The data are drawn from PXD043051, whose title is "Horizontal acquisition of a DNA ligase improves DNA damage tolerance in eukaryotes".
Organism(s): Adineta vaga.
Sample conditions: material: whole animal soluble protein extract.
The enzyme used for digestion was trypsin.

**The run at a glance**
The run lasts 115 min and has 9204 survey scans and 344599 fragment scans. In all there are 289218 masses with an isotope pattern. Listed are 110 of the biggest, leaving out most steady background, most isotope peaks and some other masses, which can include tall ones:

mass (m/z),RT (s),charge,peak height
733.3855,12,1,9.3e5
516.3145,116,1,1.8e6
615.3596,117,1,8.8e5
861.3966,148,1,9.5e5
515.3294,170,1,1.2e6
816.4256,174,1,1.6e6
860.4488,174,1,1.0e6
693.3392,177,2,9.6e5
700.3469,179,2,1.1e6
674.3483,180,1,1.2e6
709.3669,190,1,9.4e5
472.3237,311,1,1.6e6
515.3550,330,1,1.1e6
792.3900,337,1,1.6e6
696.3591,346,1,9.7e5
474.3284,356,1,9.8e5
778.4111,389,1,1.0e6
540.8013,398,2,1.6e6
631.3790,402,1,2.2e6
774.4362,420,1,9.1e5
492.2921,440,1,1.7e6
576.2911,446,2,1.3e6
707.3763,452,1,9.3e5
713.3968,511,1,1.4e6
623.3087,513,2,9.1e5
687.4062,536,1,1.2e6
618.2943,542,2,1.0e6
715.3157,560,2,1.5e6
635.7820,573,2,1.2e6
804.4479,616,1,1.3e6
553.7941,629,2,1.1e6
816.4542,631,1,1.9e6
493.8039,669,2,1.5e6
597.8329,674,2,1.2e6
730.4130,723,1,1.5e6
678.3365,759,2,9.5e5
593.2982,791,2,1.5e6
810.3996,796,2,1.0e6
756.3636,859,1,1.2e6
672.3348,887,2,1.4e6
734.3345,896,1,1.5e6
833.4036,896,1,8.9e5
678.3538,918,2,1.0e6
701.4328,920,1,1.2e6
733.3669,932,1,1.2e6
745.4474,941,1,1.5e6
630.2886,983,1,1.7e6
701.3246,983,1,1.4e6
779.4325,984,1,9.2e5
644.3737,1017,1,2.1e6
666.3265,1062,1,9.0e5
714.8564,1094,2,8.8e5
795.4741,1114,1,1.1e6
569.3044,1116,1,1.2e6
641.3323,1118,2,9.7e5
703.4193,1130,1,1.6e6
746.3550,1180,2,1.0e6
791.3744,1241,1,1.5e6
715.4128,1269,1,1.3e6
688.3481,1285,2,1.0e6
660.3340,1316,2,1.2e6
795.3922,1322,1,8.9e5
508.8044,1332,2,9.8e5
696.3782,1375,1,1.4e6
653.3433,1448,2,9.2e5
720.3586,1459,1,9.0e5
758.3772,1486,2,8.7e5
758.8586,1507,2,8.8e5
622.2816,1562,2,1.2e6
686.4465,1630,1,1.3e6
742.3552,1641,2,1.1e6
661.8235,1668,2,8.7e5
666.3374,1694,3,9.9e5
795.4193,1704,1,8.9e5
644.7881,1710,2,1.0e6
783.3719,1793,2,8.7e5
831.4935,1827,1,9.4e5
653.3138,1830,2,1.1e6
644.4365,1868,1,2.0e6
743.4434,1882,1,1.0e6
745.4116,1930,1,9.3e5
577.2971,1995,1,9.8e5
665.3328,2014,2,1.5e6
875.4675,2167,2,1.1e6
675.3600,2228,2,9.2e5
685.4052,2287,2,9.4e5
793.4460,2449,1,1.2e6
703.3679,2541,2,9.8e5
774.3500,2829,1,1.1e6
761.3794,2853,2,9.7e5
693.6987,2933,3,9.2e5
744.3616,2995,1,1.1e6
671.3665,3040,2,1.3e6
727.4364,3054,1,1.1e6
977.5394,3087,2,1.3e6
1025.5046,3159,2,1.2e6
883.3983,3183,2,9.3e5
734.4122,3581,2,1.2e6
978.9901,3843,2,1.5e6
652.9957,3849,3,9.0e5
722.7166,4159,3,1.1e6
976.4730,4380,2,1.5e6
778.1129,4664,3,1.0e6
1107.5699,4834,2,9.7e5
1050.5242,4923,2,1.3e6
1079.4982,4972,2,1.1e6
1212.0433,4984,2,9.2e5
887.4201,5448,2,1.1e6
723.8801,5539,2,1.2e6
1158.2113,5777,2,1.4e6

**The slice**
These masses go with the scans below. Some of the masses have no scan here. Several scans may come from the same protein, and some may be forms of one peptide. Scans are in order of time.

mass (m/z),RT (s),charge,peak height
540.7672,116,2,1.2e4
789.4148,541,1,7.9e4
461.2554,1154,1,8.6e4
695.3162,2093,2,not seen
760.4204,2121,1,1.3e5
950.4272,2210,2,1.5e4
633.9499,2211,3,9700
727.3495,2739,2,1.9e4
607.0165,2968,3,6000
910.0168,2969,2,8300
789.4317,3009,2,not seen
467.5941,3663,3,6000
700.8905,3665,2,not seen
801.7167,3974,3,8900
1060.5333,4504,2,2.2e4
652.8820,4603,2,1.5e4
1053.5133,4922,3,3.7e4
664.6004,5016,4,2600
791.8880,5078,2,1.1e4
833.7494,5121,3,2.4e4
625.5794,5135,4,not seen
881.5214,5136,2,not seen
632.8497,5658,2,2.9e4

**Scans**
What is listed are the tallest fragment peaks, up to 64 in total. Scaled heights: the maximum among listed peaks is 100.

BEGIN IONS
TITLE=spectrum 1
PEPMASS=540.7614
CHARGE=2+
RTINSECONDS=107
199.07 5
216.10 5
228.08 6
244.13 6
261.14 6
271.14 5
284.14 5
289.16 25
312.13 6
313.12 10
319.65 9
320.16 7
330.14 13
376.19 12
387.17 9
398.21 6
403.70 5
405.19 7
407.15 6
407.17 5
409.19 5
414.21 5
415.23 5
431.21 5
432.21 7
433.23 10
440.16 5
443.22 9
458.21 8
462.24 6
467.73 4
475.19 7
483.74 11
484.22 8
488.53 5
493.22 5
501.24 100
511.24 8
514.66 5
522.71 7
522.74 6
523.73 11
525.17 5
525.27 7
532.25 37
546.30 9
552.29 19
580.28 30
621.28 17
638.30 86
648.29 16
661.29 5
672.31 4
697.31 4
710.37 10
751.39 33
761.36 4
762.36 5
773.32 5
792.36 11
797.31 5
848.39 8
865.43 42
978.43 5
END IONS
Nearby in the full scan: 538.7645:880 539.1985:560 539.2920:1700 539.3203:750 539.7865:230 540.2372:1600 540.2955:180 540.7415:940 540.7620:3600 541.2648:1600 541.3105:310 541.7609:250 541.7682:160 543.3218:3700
Leading candidate: NTNIHPDNR
Est. probability: 99%
Source protein: E3 ubiquitin-protein ligase RNF170 (EDS130_LOCUS2797, A0A814PT20, Adineta ricciae)
Fragment matches: 199.07: b_2-NH3 | 216.10: b_2 | 289.16: y_2 | 312.13: b_3-H2O | 313.12: b_3-NH3 | 319.65: y_5++ | 330.14: b_3 | 376.19: y_6++ | 387.17: y_3-NH3 | 415.23: a_4 | 443.22: b_4 | 483.74: y_8++ | 484.22: y_4-NH3 | 501.24: y_4 | 532.25: precursor-NH3++ | 552.29: a_5 | 580.28: b_5 | 621.28: y_5-NH3 | 638.30: y_5 | 751.39: y_6 | 792.36: b_7 | 848.39: y_7-NH3 | 865.43: y_7

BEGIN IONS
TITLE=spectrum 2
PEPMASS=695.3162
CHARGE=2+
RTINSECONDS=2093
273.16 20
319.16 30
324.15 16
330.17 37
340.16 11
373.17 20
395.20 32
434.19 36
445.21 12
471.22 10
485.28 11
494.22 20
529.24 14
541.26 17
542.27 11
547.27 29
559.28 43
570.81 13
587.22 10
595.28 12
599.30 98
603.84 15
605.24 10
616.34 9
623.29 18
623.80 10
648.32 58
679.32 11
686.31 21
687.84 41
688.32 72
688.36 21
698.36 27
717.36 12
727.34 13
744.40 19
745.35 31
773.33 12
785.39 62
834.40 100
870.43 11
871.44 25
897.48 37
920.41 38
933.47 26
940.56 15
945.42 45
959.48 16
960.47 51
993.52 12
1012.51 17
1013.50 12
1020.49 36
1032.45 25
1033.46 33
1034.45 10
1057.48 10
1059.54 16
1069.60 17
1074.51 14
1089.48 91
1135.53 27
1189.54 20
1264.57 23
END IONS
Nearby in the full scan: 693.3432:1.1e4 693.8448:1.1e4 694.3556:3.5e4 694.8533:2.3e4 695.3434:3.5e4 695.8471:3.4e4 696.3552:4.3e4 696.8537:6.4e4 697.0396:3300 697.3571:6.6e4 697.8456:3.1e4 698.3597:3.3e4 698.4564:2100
Leading candidate: SGGVGSC(cam)SVGFYGR
Est. probability: 99%
Source protein: Exocyst complex component 2 (XAT740_LOCUS2475, A0A813S6R1, Adineta ricciae)
Fragment matches: 340.16: b_5-H2O | 395.20: y_3 | 445.21: b_6 | 542.27: y_4 | 587.22: b_7-H2O | 599.30: y_5 | 605.24: b_7 | 623.29: y_12++ | 686.31: precursor-H2O++ | 698.36: y_6 | 773.33: b_9-H2O | 785.39: y_7 | 945.42: y_8 | 1032.45: y_9 | 1089.48: y_10

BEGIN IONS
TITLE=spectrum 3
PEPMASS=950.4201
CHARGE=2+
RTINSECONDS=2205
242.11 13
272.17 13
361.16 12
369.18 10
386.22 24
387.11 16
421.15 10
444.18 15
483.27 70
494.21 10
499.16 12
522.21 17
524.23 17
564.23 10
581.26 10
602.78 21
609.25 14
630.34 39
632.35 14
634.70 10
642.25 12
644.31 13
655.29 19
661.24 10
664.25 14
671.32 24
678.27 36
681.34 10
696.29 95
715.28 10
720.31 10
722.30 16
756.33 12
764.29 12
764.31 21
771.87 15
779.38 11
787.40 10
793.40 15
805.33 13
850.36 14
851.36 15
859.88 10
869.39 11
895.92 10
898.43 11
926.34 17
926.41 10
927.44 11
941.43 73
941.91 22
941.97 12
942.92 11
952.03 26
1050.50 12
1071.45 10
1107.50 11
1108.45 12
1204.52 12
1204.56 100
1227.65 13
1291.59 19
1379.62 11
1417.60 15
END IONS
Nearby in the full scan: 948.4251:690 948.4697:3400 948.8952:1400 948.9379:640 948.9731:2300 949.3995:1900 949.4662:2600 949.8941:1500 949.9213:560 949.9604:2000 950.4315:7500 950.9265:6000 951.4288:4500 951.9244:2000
Leading candidate: YKDDSSPGPC(cam)YFPNPR
Est. probability: 99%
Source protein: Uncharacterized protein (EDS130_LOCUS11438, A0A814C172, Adineta ricciae)
Fragment matches: 272.17: y_2 | 386.22: y_3 | 421.15: internal PC(cam)Y | 483.27: y_4 | 522.21: b_4 | 581.26: a_5 | 602.78: y_10++ | 609.25: b_5 | 630.34: y_5 | 678.27: b_6-H2O | 696.29: b_6 | 722.30: internal PGPC(cam)YF | 793.40: y_6 | 850.36: b_8 | 851.36: b_8 iso1 | 859.88: y_15-H2O++ | 941.43: precursor-H2O++ | 941.91: precursor-NH3++ | 1050.50: y_8 | 1107.50: y_9 | 1204.56: y_10 | 1291.59: y_11 | 1417.60: b_12

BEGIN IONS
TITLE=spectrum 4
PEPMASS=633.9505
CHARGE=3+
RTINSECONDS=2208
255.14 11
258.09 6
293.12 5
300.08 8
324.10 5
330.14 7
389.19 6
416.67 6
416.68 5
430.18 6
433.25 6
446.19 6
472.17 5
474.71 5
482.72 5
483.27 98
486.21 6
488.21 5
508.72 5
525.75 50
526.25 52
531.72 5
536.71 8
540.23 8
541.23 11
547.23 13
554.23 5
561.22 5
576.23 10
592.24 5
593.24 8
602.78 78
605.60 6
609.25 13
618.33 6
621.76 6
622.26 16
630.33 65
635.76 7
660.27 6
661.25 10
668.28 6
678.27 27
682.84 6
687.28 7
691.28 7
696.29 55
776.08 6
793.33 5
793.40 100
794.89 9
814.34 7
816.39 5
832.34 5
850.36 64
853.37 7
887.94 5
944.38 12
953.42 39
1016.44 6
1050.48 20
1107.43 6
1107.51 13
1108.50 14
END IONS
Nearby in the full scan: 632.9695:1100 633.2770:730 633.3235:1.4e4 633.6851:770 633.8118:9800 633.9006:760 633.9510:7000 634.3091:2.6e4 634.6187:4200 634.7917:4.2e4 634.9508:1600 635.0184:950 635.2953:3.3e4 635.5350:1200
Same neutral mass as scan 3, in a different charge state and at about the same time. Recurring here: that scan's b_6, b_8, y_4, y_5, y_6, y_8, y_9 and y_10++.
Leading candidate: YKDDSSPGPC(cam)YFPNPR
Est. probability: 99%
Source protein: Uncharacterized protein (EDS130_LOCUS11438, A0A814C172, Adineta ricciae)
Fragment matches: 255.14: y_2-NH3 | 258.09: internal PC(cam) | 324.10: internal C(cam)Y | 389.19: b_3-H2O | 416.68: b_8-H2O++ | 446.19: internal KDDS | 483.27: y_4 | 525.75: y_8++ | 526.25: y_8++ iso1 | 554.23: b_10++ | 602.78: y_10++ | 609.25: b_5 | 630.33: y_5 | 635.76: b_11++ | 678.27: b_6-H2O | 696.29: b_6 | 793.33: b_7 | 793.40: y_6 | 832.34: b_8-H2O | 850.36: b_8 | 953.42: y_7 | 1050.48: y_8 | 1107.43: b_10 | 1107.51: y_9

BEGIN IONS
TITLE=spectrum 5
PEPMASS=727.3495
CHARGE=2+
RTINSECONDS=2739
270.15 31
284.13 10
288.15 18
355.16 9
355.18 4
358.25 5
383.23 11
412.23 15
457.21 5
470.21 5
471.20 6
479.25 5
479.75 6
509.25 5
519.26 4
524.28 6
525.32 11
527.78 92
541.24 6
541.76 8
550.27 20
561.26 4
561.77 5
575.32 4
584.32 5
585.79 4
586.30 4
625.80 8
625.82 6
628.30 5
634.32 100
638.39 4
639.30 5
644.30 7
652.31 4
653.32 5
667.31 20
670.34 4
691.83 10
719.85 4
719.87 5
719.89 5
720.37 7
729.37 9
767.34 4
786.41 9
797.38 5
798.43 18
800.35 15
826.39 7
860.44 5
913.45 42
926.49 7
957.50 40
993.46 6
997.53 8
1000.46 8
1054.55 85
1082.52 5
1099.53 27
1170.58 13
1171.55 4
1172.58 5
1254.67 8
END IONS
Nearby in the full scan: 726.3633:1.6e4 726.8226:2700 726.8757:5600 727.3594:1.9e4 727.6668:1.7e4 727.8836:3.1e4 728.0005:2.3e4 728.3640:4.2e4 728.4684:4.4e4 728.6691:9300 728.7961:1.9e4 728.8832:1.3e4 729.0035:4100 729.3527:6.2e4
Leading candidate: ADPAWDC(cam)IIHQK
Est. probability: 99%
Source protein: Exocyst complex component 2 (XAT740_LOCUS2475, A0A813S6R1, Adineta ricciae)
Fragment matches: 284.13: b_3 | 355.16: b_4 | 355.18: internal PAW | 412.23: y_3 | 470.21: internal DPAW | 525.32: y_4 | 541.24: b_5 | 541.76: y_8-NH3++ | 550.27: y_8++ | 585.79: y_9++ | 625.80: y_10-NH3++ | 634.32: y_10++ | 638.39: y_5 | 691.83: y_11++ | 798.43: y_6 | 913.45: y_7 | 1082.52: y_8-NH3 | 1099.53: y_8 | 1170.58: y_9

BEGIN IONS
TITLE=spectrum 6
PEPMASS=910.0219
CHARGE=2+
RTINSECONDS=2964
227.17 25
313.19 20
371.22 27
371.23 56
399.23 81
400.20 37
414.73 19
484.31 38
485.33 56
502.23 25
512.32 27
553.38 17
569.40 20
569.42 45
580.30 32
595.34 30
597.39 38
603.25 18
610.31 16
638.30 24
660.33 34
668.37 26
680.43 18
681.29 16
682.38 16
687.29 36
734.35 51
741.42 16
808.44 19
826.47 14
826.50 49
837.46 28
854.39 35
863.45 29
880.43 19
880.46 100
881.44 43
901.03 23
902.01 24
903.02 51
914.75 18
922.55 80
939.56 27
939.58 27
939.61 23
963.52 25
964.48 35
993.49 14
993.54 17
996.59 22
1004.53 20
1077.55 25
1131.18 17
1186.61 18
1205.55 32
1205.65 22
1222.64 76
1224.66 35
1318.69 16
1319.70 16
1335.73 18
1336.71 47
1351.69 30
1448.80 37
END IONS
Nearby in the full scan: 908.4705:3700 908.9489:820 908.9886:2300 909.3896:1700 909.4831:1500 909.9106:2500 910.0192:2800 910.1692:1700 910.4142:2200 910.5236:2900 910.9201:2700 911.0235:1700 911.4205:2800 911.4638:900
Leading candidate: LKEIITQIPDAAEHIK
Est. probability: 85%
Source protein: Exocyst complex component 2 (XAT740_LOCUS2475, A0A813S6R1, Adineta ricciae)
Fragment matches: 371.23: b_3 | 484.31: b_4 | 569.40: a_5 | 597.39: b_5 | 668.37: y_6 | 680.43: b_6-H2O | 826.50: b_7 | 880.46: y_8 | 901.03: precursor-H2O++ | 922.55: b_8-NH3 | 939.58: b_8 | 993.54: y_9 | 1222.64: y_11 | 1318.69: y_12-NH3 | 1319.70: y_12-NH3 iso1 | 1335.73: y_12 | 1448.80: y_13

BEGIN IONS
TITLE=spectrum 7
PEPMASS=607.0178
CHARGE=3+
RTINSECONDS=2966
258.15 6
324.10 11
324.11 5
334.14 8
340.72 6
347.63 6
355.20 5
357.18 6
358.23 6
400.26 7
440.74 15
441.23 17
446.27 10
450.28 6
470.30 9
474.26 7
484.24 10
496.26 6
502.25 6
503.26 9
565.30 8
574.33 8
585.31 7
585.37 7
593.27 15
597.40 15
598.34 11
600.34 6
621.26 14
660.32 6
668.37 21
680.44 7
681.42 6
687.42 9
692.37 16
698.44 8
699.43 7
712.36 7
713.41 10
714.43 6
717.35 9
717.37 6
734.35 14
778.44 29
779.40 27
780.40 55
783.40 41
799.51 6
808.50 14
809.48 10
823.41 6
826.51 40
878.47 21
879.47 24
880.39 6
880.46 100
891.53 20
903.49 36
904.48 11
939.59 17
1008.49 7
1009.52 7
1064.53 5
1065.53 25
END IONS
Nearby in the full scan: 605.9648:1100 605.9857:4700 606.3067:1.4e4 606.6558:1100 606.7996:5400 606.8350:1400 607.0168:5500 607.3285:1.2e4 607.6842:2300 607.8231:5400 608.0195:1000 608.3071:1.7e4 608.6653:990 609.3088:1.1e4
Same neutral mass as scan 6, at another charge and at about the same time. The peaks in common include that scan's b_5, b_7, b_8, y_6 and y_8.
Leading candidate: LKEIITQIPDAAEHIK
Est. probability: 90%
Source protein: Exocyst complex component 2 (XAT740_LOCUS2475, A0A813S6R1, Adineta ricciae)
Fragment matches: 340.72: b_6-H2O++ | 440.74: y_8++ | 470.30: b_8++ | 597.40: b_5 | 621.26: internal PDAAEH | 668.37: y_6 | 680.44: b_6-H2O | 681.42: b_6-NH3 | 698.44: b_6 | 783.40: y_7 | 808.50: b_7-H2O | 809.48: b_7-NH3 | 826.51: b_7 | 880.46: y_8 | 939.59: b_8

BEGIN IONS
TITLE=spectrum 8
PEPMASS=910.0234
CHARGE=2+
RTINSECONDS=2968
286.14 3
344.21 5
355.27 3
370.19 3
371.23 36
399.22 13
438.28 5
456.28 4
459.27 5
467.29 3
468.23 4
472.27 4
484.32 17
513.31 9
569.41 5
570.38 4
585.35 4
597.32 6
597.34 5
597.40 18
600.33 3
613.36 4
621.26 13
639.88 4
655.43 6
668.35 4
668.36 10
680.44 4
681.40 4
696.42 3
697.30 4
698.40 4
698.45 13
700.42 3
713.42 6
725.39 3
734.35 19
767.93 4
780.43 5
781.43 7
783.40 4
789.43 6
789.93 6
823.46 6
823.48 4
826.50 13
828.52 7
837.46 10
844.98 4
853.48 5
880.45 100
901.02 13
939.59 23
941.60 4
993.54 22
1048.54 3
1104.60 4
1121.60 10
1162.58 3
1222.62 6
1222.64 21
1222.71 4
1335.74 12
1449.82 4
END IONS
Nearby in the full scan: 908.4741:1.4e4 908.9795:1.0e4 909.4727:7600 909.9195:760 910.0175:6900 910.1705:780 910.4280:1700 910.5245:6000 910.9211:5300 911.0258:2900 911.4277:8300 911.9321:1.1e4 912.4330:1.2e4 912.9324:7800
The same neutral mass as scan 7, in a different charge state and at about the same time. The peaks in common include that scan's b_5, b_6, b_7, b_8, y_7 and y_8.
Leading candidate: LKEIITQIPDAAEHIK
Est. probability: 99%
Source protein: Exocyst complex component 2 (XAT740_LOCUS2475, A0A813S6R1, Adineta ricciae)
Fragment matches: 371.23: b_3 | 456.28: internal IITQ | 467.29: b_4-NH3 | 484.32: b_4 | 569.41: a_5 | 597.34: y_5 | 597.40: b_5 | 621.26: internal PDAAEH | 698.45: b_6 | 780.43: b_14++ | 783.40: y_7 | 789.43: y_14++ | 789.93: y_14++ iso1 | 826.50: b_7 | 853.48: y_15++ | 880.45: y_8 | 901.02: precursor-H2O++ | 939.59: b_8 | 993.54: y_9 | 1121.60: y_10 | 1222.64: y_11 | 1222.71: b_11 | 1335.74: y_12

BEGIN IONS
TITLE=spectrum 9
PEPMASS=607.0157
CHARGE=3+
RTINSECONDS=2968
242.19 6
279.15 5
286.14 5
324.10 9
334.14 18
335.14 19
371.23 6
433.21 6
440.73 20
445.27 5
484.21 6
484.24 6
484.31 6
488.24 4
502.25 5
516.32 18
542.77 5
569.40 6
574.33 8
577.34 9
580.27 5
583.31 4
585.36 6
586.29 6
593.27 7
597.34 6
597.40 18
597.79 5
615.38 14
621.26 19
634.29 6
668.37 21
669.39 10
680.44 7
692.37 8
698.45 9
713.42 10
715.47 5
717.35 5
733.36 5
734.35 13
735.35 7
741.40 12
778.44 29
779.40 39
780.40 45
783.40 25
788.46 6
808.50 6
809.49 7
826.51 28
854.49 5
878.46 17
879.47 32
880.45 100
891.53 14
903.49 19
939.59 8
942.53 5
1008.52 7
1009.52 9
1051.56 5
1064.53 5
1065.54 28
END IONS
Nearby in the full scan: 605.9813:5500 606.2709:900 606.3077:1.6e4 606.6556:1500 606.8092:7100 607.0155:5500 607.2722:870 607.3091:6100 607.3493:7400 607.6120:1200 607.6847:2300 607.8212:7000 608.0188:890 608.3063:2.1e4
The same neutral mass as scan 6, in a different charge state and at about the same time. Recurring here: that scan's b_3, b_4, b_5, b_7, b_8, y_6 and y_8.
Leading candidate: LKEIITQIPDAAEHIK
Est. probability: 99%
Source protein: Exocyst complex component 2 (XAT740_LOCUS2475, A0A813S6R1, Adineta ricciae)
Fragment matches: 242.19: b_2 | 371.23: b_3 | 440.73: y_8++ | 484.21: internal PDAAE | 484.31: b_4 | 569.40: a_5 | 597.34: y_5 | 597.40: b_5 | 621.26: internal PDAAEH | 668.37: y_6 | 680.44: b_6-H2O | 698.45: b_6 | 783.40: y_7 | 808.50: b_7-H2O | 809.49: b_7-NH3 | 826.51: b_7 | 880.45: y_8 | 939.59: b_8

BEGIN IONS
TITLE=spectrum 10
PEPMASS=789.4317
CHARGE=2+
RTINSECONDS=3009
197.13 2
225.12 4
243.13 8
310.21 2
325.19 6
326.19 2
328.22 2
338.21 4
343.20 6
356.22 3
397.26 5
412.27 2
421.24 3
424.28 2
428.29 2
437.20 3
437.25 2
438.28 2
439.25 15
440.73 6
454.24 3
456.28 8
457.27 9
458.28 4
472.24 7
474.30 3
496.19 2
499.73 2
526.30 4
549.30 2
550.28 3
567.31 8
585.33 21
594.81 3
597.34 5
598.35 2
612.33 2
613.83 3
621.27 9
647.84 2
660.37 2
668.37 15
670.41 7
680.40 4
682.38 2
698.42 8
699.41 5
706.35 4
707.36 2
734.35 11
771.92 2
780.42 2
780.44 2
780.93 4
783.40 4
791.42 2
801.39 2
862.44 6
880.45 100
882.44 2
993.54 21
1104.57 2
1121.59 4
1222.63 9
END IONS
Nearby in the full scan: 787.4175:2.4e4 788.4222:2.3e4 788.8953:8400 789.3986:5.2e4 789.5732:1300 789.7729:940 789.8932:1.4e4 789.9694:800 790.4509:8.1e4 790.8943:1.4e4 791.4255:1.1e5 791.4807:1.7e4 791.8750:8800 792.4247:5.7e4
Compared with scan 9, the neutral mass is about 241.18 Da lighter. Shared peaks include that scan's y_5, y_6, y_7, y_8 and y_8++. Shifted by that mass: that scan's b_4 to 243.13 (b_2 here), b_5 to 356.22 (b_3 here), b_6 to 457.27 (b_4 here), b_7 to 585.33 (b_5 here), b_8 to 698.42 (b_6 here).
Leading candidate: EIITQIPDAAEHIK
Est. probability: 99%
Source protein: Exocyst complex component 2 (XAT740_LOCUS2475, A0A813S6R1, Adineta ricciae)
Fragment matches: 225.12: b_2-H2O | 243.13: b_2 | 325.19: internal ITQ-H2O | 328.22: a_3 | 338.21: b_3-H2O | 343.20: internal ITQ | 356.22: b_3 | 397.26: y_3 | 439.25: b_4-H2O | 440.73: y_8++ | 456.28: internal IITQ | 457.27: b_4 | 526.30: y_4 | 567.31: b_5-H2O | 585.33: b_5 | 597.34: y_5 | 621.27: internal PDAAEH | 668.37: y_6 | 670.41: a_6 | 680.40: b_6-H2O | 698.42: b_6 | 780.42: precursor-H2O++ | 783.40: y_7 | 862.44: y_8-H2O | 880.45: y_8 | 993.54: y_9 | 1104.57: y_10-NH3 | 1121.59: y_10 | 1222.63: y_11

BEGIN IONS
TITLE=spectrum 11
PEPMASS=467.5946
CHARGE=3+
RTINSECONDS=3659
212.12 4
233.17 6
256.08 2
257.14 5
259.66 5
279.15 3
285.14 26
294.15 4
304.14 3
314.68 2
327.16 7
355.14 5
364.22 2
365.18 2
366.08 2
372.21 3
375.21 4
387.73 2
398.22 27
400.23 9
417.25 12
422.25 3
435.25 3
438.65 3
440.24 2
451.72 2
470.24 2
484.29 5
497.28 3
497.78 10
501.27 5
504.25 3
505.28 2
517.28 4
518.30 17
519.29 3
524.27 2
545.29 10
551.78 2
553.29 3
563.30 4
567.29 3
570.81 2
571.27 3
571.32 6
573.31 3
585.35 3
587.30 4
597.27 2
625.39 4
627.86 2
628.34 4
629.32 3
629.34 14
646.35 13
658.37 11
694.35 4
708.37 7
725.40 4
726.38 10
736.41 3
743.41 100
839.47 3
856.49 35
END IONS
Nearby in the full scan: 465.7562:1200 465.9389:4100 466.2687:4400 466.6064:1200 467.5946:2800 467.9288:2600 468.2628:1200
Leading candidate: FIFHLPQTIER
Est. probability: 99%
Source protein: Exocyst complex component 2 (XAT740_LOCUS2475, A0A813S6R1, Adineta ricciae)
Fragment matches: 233.17: a_2 | 257.14: internal FH-CO | 285.14: internal FH | 314.68: y_5-H2O++ | 327.16: internal PQT | 372.21: y_6++ | 398.22: internal IFH | 400.23: y_3-NH3 | 417.25: y_3 | 497.28: y_8++ | 501.27: y_4-NH3 | 518.30: y_4 | 545.29: b_4 | 570.81: y_9++ | 628.34: y_5-H2O | 629.32: y_5-NH3 | 646.35: y_5 | 658.37: b_5 | 725.40: y_6-H2O | 726.38: y_6-NH3 | 743.41: y_6 | 839.47: y_7-NH3 | 856.49: y_7

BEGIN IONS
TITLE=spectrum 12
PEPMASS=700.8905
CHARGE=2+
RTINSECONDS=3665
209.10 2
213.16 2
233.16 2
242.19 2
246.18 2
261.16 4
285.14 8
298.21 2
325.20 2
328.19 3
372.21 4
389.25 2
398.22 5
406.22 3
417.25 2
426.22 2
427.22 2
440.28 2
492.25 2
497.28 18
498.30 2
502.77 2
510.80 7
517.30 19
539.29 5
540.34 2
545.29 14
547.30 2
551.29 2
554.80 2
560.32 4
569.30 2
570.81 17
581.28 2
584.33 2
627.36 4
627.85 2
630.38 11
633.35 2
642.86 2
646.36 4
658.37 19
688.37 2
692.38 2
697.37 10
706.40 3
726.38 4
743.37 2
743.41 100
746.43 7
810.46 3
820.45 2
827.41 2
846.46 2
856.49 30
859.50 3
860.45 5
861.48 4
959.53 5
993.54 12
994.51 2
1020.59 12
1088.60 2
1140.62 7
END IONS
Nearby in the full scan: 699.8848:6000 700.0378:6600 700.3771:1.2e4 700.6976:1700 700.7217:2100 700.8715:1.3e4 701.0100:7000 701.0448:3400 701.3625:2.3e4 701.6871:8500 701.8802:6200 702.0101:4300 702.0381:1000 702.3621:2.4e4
Same neutral mass as scan 11, at another charge and at about the same time. The peaks in common include that scan's b_5, y_3, y_5, y_6, y_6++, y_7, y_8++ and y_9++.
Leading candidate: FIFHLPQTIER
Est. probability: 99%
Source protein: Exocyst complex component 2 (XAT740_LOCUS2475, A0A813S6R1, Adineta ricciae)
Fragment matches: 233.16: a_2 | 261.16: b_2 | 285.14: internal FH | 372.21: y_6++ | 398.22: internal IFH | 417.25: y_3 | 497.28: y_8++ | 517.30: a_4 | 545.29: b_4 | 569.30: internal PQTIE | 570.81: y_9++ | 627.36: y_10++ | 630.38: a_5 | 646.36: y_5 | 658.37: b_5 | 692.38: precursor-NH3++ | 726.38: y_6-NH3 | 743.41: y_6 | 856.49: y_7 | 993.54: y_8 | 1140.62: y_9

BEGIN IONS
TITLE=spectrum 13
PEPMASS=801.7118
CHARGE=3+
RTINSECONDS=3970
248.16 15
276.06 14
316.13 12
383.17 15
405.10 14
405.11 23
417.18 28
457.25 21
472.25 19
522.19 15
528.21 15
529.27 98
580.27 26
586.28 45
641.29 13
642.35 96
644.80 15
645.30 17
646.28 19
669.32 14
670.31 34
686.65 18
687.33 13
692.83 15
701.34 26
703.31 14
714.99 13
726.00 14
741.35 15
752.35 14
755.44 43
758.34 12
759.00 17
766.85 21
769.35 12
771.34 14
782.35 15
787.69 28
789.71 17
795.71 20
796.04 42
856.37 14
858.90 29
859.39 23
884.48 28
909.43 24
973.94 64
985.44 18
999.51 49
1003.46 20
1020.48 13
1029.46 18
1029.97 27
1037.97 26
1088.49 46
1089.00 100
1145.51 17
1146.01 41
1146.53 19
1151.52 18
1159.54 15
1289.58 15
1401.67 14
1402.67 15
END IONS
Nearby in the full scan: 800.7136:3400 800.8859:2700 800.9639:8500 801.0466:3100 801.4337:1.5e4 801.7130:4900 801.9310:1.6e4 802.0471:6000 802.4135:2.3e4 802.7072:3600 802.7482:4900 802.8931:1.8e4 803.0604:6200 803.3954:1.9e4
Leading candidate: LNTQETWELEC(cam)DE(me)VLGSHTK
Est. probability: 50%
Source protein: Exocyst complex component 2 (XAT740_LOCUS2475, A0A813S6R1, Adineta ricciae), if the peptide is right
Fragment matches: 248.16: y_2 | 276.06: internal C(cam)D | 316.13: internal WE | 383.17: internal GSHT | 405.11: internal EC(cam)D | 417.18: internal ETW | 457.25: b_4 | 472.25: y_4 | 529.27: y_5 | 580.27: y_10++ | 586.28: b_5 | 642.35: y_6 | 644.80: y_11++ | 645.30: y_11++ iso1 | 669.32: b_6-H2O | 687.33: b_6 | 692.83: y_12-NH3++ | 701.34: y_12++ | 726.00: y_18+++ | 795.71: precursor-H2O+++ | 796.04: precursor-H2O+++ iso1 | 858.90: y_14++ | 884.48: y_8 | 909.43: y_15++ | 973.94: y_16++ | 999.51: y_9 | 1029.46: y_17-NH3++ | 1029.97: y_17-NH3++ iso1 | 1037.97: y_17++ | 1088.49: y_18++ | 1089.00: y_18++ iso1 | 1145.51: y_19++ | 1146.01: y_19++ iso1 | 1159.54: y_10 | 1401.67: y_12 | 1402.67: y_12 iso1

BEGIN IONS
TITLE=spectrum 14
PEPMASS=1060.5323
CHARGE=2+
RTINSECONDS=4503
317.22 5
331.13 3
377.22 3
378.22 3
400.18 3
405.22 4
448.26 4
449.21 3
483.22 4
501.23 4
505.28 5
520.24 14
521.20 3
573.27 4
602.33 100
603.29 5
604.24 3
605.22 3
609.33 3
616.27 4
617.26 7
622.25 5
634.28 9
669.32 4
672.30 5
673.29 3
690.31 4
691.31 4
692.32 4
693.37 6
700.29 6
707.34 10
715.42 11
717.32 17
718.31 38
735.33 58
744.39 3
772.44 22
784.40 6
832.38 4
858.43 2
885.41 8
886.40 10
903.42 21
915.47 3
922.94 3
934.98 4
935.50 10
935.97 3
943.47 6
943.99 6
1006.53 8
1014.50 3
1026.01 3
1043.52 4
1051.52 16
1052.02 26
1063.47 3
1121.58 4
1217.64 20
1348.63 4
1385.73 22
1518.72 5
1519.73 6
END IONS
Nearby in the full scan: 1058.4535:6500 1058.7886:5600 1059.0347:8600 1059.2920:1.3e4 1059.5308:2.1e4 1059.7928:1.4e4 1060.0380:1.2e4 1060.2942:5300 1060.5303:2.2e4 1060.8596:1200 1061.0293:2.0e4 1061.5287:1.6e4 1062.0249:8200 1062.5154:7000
Leading candidate: AYGLDNTPAPNAYGLPGMLGK
Est. probability: 99%
Source protein: Uncharacterized protein (EDS130_LOCUS11438, A0A814C172, Adineta ricciae)
Fragment matches: 317.22: y_3 | 331.13: internal DNT | 377.22: a_4 | 405.22: b_4 | 448.26: y_4 | 449.21: internal YGLD | 505.28: y_5 | 520.24: b_5 | 602.33: y_6 | 609.33: y_12++ | 616.27: b_6-H2O | 617.26: b_6-NH3 | 634.28: b_6 | 693.37: y_14++ | 707.34: a_7 | 715.42: y_7 | 717.32: b_7-H2O | 718.31: b_7-NH3 | 735.33: b_7 | 772.44: y_8 | 832.38: b_8 | 858.43: y_17++ | 885.41: b_9-H2O | 886.40: b_9-NH3 | 903.42: b_9 | 934.98: y_19-NH3++ | 935.50: y_9 | 943.47: y_19++ | 1006.53: y_10 | 1051.52: precursor-H2O++ | 1052.02: precursor-NH3++ | 1217.64: y_12 | 1348.63: b_13 | 1385.73: y_14 | 1518.72: b_15 | 1519.73: b_15 iso1

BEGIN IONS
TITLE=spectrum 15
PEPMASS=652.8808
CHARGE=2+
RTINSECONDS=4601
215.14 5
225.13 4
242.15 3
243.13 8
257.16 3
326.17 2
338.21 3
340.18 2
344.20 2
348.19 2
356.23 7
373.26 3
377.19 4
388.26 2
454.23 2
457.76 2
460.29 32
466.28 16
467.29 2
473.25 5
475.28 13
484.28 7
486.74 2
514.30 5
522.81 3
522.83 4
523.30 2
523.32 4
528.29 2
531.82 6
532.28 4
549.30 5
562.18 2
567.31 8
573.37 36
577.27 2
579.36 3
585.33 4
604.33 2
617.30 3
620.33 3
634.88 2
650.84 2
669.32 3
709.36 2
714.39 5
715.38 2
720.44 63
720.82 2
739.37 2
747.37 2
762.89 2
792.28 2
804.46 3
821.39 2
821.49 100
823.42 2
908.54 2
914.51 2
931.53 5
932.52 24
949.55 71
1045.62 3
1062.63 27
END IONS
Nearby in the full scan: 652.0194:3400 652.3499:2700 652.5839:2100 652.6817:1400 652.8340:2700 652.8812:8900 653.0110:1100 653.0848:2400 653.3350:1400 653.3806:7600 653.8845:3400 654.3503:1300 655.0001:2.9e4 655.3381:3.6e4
Leading candidate: EIIQTFISVVR
Est. probability: 99%
Source protein: Exocyst complex component 2 (XAT740_LOCUS2475, A0A813S6R1, Adineta ricciae)
Fragment matches: 215.14: a_2 | 225.13: b_2-H2O | 242.15: internal IQ | 243.13: b_2 | 257.16: y_2-NH3 | 338.21: b_3-H2O | 356.23: y_3-NH3 | 373.26: y_3 | 377.19: internal QTF | 460.29: y_4 | 466.28: b_4-H2O | 475.28: y_8++ | 484.28: b_4 | 522.81: y_9-H2O++ | 523.30: y_9-NH3++ | 523.32: y_9-H2O++ iso1 | 531.82: y_9++ | 567.31: b_5-H2O | 573.37: y_5 | 579.36: y_10-H2O++ | 585.33: b_5 | 714.39: b_6-H2O | 715.38: b_6-NH3 | 720.44: y_6 | 804.46: y_7-NH3 | 821.49: y_7 | 914.51: b_8-H2O | 931.53: y_8-H2O | 932.52: b_8 | 949.55: y_8 | 1045.62: y_9-NH3 | 1062.63: y_9

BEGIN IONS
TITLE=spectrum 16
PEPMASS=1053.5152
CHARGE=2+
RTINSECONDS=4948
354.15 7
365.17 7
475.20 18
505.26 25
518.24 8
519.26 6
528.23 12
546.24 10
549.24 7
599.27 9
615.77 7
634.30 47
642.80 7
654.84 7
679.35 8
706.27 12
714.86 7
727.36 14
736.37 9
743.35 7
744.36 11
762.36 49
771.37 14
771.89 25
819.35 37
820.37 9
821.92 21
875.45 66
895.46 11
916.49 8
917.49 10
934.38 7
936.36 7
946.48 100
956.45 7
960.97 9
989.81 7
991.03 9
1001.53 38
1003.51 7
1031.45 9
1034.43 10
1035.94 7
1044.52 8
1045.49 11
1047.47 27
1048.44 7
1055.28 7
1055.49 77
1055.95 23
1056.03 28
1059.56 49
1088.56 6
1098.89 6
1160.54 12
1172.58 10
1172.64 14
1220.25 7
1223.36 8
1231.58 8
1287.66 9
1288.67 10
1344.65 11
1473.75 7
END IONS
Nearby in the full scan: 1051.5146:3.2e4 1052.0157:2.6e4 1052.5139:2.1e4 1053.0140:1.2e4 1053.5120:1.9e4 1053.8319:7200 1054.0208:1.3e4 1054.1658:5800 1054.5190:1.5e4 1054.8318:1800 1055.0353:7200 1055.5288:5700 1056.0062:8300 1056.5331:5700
Leading candidate: AGGM(ox)QAC(pam)LDLIALQEC(cam)LGR
Est. probability: 70%
Source protein: Exocyst complex component 2 (XAT740_LOCUS2475, A0A813S6R1, Adineta ricciae), if the peptide is right
Fragment matches: 505.26: y_4 | 634.30: y_5 | 706.27: b_7 | 762.36: y_6 | 819.35: b_8 | 875.45: y_7 | 934.38: b_9 | 946.48: y_8 | 960.97: y_16++ | 1044.52: precursor-H2O++ | 1047.47: b_10 | 1059.56: y_9 | 1160.54: b_11 | 1172.64: y_10 | 1231.58: b_12 | 1287.66: y_11 | 1288.67: y_11 iso1 | 1344.65: b_13

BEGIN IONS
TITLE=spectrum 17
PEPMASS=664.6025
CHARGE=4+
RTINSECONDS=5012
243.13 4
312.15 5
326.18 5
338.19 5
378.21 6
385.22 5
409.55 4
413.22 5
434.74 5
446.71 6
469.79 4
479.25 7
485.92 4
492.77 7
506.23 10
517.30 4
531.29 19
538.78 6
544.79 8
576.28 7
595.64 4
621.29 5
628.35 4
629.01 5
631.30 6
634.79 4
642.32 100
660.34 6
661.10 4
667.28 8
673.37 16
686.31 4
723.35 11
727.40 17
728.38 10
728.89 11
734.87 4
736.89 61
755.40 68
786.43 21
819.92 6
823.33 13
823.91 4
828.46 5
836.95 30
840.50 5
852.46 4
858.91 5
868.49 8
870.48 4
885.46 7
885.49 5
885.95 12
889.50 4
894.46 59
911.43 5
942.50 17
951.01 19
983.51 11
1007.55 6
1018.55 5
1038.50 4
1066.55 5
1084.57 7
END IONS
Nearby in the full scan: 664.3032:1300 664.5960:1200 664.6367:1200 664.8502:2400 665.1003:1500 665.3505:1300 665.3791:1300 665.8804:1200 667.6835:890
Leading candidate: RVD(me)EQLLDTVQNEYLRPFLHR
Est. probability: 25%
Other contenders: R(me)VDEQLLDTVQNEYLRPFLHR [15%]
Source protein: Exocyst complex component 2 (XAT740_LOCUS2475, A0A813S6R1, Adineta ricciae), if the peptide is right
Fragment matches (best match): 378.21: b_6++ | 385.22: b_3 | 434.74: b_7++ | 469.79: y_7++ | 642.32: b_5 | 660.34: precursor-NH3++++ | 728.38: y_11-NH3++ | 728.89: y_11-NH3++ iso1 | 736.89: y_11++ | 755.40: b_6 | 786.43: y_12++ | 836.95: y_13++ | 840.50: a_7 | 868.49: b_7 | 885.46: y_14-H2O++ | 885.95: y_14-NH3++ | 894.46: y_14++ | 942.50: y_15-NH3++ | 951.01: y_15++ | 983.51: b_8 | 1007.55: y_16++ | 1066.55: b_9-H2O | 1084.57: b_9

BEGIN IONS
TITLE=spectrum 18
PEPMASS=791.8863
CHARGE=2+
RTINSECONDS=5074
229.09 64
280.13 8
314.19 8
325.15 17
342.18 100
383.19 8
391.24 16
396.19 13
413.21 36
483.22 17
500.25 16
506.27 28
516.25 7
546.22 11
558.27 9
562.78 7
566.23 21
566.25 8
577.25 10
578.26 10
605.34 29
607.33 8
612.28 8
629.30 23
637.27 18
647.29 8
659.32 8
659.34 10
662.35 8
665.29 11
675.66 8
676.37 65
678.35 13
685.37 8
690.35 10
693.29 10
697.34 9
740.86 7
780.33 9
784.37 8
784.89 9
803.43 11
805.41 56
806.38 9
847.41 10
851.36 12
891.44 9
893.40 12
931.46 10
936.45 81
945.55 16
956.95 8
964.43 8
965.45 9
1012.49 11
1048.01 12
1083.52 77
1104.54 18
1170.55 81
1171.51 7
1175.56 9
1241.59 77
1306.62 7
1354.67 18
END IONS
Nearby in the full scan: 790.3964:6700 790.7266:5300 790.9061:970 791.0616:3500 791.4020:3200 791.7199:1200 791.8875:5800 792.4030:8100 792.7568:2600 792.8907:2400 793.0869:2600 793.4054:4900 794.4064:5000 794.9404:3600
Leading candidate: NNIASFMEAVDIMK
Est. probability: 99%
Source protein: Exocyst complex component 2 (XAT740_LOCUS2475, A0A813S6R1, Adineta ricciae)
Fragment matches: 229.09: b_2 | 325.15: b_3-NH3 | 342.18: b_3 | 391.24: y_3 | 396.19: b_4-NH3 | 413.21: b_4 | 483.22: b_5-NH3 | 500.25: b_5 | 506.27: y_4 | 605.34: y_5 | 629.30: b_6-H2O | 659.34: y_6-NH3 | 676.37: y_6 | 805.41: y_7 | 936.45: y_8 | 1083.52: y_9 | 1170.55: y_10 | 1241.59: y_11 | 1354.67: y_12

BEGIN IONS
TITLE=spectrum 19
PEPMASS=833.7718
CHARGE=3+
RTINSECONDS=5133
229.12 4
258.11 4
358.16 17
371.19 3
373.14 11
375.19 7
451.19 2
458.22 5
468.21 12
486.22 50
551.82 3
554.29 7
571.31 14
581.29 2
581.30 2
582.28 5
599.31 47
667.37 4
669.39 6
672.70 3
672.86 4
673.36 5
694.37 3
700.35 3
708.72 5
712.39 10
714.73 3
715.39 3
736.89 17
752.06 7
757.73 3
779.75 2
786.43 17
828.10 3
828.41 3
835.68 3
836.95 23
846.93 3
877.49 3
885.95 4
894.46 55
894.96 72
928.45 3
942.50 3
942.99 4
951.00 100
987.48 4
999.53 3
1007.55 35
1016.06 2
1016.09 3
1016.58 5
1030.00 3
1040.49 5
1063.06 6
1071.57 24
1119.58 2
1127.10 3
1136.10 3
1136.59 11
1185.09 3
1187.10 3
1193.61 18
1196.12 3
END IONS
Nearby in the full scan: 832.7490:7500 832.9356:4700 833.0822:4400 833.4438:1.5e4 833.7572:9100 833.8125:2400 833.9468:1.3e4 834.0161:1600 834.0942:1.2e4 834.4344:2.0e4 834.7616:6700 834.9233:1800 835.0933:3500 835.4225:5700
Leading candidate: no reliable match

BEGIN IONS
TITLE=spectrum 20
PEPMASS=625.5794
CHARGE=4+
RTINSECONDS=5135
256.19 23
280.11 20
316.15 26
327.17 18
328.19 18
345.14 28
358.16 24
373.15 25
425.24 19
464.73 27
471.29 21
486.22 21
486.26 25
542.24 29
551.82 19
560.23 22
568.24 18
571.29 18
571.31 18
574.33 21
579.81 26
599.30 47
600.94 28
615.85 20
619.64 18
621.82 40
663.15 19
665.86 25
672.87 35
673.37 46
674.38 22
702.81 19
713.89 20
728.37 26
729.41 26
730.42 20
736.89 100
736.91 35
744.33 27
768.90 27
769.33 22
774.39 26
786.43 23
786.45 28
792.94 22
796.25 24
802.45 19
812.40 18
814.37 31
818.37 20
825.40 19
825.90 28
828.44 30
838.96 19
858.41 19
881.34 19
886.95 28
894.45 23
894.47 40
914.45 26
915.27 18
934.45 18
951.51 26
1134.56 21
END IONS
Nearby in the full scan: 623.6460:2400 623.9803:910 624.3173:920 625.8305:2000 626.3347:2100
Leading candidate: unassigned

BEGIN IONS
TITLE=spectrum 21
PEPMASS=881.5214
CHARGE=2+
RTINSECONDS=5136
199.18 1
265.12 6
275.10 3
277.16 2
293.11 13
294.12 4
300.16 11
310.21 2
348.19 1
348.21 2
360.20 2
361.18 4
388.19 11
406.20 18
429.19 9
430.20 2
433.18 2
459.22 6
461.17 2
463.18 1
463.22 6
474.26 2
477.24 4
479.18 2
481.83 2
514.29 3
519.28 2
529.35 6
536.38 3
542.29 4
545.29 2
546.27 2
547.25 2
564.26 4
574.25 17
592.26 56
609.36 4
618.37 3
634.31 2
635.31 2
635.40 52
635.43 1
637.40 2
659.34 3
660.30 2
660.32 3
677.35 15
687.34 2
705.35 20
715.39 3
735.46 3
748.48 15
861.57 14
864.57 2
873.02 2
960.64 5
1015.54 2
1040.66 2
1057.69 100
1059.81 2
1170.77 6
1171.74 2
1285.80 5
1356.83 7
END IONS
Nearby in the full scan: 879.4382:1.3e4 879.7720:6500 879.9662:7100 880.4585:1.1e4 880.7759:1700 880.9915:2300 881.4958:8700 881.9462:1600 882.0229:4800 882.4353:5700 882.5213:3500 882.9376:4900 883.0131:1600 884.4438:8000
Leading candidate: EYIADIPVLIPHIIR
Est. probability: 99%
Source protein: E3 ubiquitin-protein ligase RNF170 (EDS130_LOCUS2797, A0A814PT20, Adineta ricciae)
Fragment matches: 265.12: a_2 | 275.10: b_2-H2O | 277.16: internal YI | 293.11: b_2 | 300.16: internal IAD | 310.21: internal IPV | 348.19: internal YIA | 388.19: b_3-H2O | 406.20: b_3 | 459.22: b_4-H2O | 463.22: internal YIAD | 477.24: b_4 | 529.35: y_9++ | 564.26: a_5 | 574.25: b_5-H2O | 592.26: b_5 | 618.37: y_5-NH3 | 635.40: y_5 | 677.35: a_6 | 687.34: b_6-H2O | 705.35: b_6 | 735.46: y_13++ | 748.48: y_6 | 861.57: y_7 | 960.64: y_8 | 1040.66: y_9-NH3 | 1057.69: y_9 | 1170.77: y_10 | 1285.80: y_11 | 1356.83: y_12

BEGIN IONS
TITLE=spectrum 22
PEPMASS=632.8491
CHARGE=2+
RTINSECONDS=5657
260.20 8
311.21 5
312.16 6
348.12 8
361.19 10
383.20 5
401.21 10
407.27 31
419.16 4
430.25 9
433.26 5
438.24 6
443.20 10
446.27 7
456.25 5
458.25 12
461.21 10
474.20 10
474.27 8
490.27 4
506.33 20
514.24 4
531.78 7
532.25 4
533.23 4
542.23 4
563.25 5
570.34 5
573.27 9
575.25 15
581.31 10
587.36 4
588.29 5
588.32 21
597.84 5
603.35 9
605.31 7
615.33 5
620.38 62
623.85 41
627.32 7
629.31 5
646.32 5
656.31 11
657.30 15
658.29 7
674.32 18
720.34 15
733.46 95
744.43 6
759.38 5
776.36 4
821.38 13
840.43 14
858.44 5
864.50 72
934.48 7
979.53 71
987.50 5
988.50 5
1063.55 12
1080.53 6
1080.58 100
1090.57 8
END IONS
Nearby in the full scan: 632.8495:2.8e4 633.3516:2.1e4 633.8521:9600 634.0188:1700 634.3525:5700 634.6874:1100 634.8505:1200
Leading candidate: ALTDMLNVFLK
Est. probability: 99%
Source protein: Exocyst complex component 2 (XAT740_LOCUS2475, A0A813S6R1, Adineta ricciae)
Fragment matches: 260.20: y_2 | 348.12: internal TDM | 361.19: internal NVF | 383.20: b_4-H2O | 401.21: b_4 | 407.27: y_3 | 458.25: internal MLNV | 461.21: internal LTDM | 474.20: internal DMLN | 474.27: internal LNVF | 490.27: y_8++ | 506.33: y_4 | 514.24: b_5-H2O | 531.78: y_9-H2O++ | 532.25: b_5 | 588.32: y_10-H2O++ | 603.35: y_5-NH3 | 620.38: y_5 | 623.85: precursor-H2O++ | 627.32: b_6-H2O | 733.46: y_6 | 759.38: b_7 | 840.43: b_8-H2O | 858.44: b_8 | 864.50: y_7 | 979.53: y_8 | 987.50: b_9-H2O | 988.50: b_9-H2O iso1 | 1063.55: y_9-NH3 | 1080.58: y_9

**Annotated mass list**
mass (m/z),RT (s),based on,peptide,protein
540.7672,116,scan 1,NTNIHPDNR,E3 ubiquitin-protein ligase RNF170 (A0A814PT20)
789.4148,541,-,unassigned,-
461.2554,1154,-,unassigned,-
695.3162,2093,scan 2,SGGVGSC(cam)SVGFYGR,Exocyst complex component 2 (A0A813S6R1)
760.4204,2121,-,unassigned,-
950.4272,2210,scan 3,YKDDSSPGPC(cam)YFPNPR,Uncharacterized protein (A0A814C172)
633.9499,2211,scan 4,YKDDSSPGPC(cam)YFPNPR,Uncharacterized protein (A0A814C172)
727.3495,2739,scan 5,ADPAWDC(cam)IIHQK,Exocyst complex component 2 (A0A813S6R1)
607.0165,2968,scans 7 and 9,LKEIITQIPDAAEHIK,Exocyst complex component 2 (A0A813S6R1)
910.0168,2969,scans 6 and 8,LKEIITQIPDAAEHIK,Exocyst complex component 2 (A0A813S6R1)
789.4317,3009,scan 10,EIITQIPDAAEHIK,Exocyst complex component 2 (A0A813S6R1)
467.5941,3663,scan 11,FIFHLPQTIER,Exocyst complex component 2 (A0A813S6R1)
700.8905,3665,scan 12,FIFHLPQTIER,Exocyst complex component 2 (A0A813S6R1)
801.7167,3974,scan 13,LNTQETWELEC(cam)DE(me)VLGSHTK (only a guess),"Exocyst complex component 2 (A0A813S6R1), if the peptide is right"
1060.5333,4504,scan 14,AYGLDNTPAPNAYGLPGMLGK,Uncharacterized protein (A0A814C172)
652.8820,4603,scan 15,EIIQTFISVVR,Exocyst complex component 2 (A0A813S6R1)
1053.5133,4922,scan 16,AGGM(ox)QAC(pam)LDLIALQEC(cam)LGR (uncertain),"Exocyst complex component 2 (A0A813S6R1), if the peptide is right"
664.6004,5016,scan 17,RVD(me)EQLLDTVQNEYLRPFLHR (only a guess),"Exocyst complex component 2 (A0A813S6R1), if the peptide is right"
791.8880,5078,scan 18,NNIASFMEAVDIMK,Exocyst complex component 2 (A0A813S6R1)
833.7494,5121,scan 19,unassigned,-
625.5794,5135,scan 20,unassigned,-
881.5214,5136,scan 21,EYIADIPVLIPHIIR,E3 ubiquitin-protein ligase RNF170 (A0A814PT20)
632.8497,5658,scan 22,ALTDMLNVFLK,Exocyst complex component 2 (A0A813S6R1)

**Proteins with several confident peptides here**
- Scans 1 and 21: 2 peptides of E3 ubiquitin-protein ligase RNF170 (EDS130_LOCUS2797, A0A814PT20, Adineta ricciae). These scans cover residues 55-63 and 189-203 of its 272 residues.
- Scans 2, 5, 6, 7, 8, 9, 10, 11, 12, 15, 18 and 22: 8 peptides of Exocyst complex component 2 (XAT740_LOCUS2475, A0A813S6R1, Adineta ricciae). These scans cover residues 75-88, 268-281, 339-349, 424-435, 529-539, 906-921 and 924-934 of its 954 residues. Scans 13, 16 and 17 may belong here too.
- Scans 3, 4 and 14: 2 peptides of Uncharacterized protein (EDS130_LOCUS11438, A0A814C172, Adineta ricciae). These scans cover residues 61-76 and 134-154 of its 260 residues.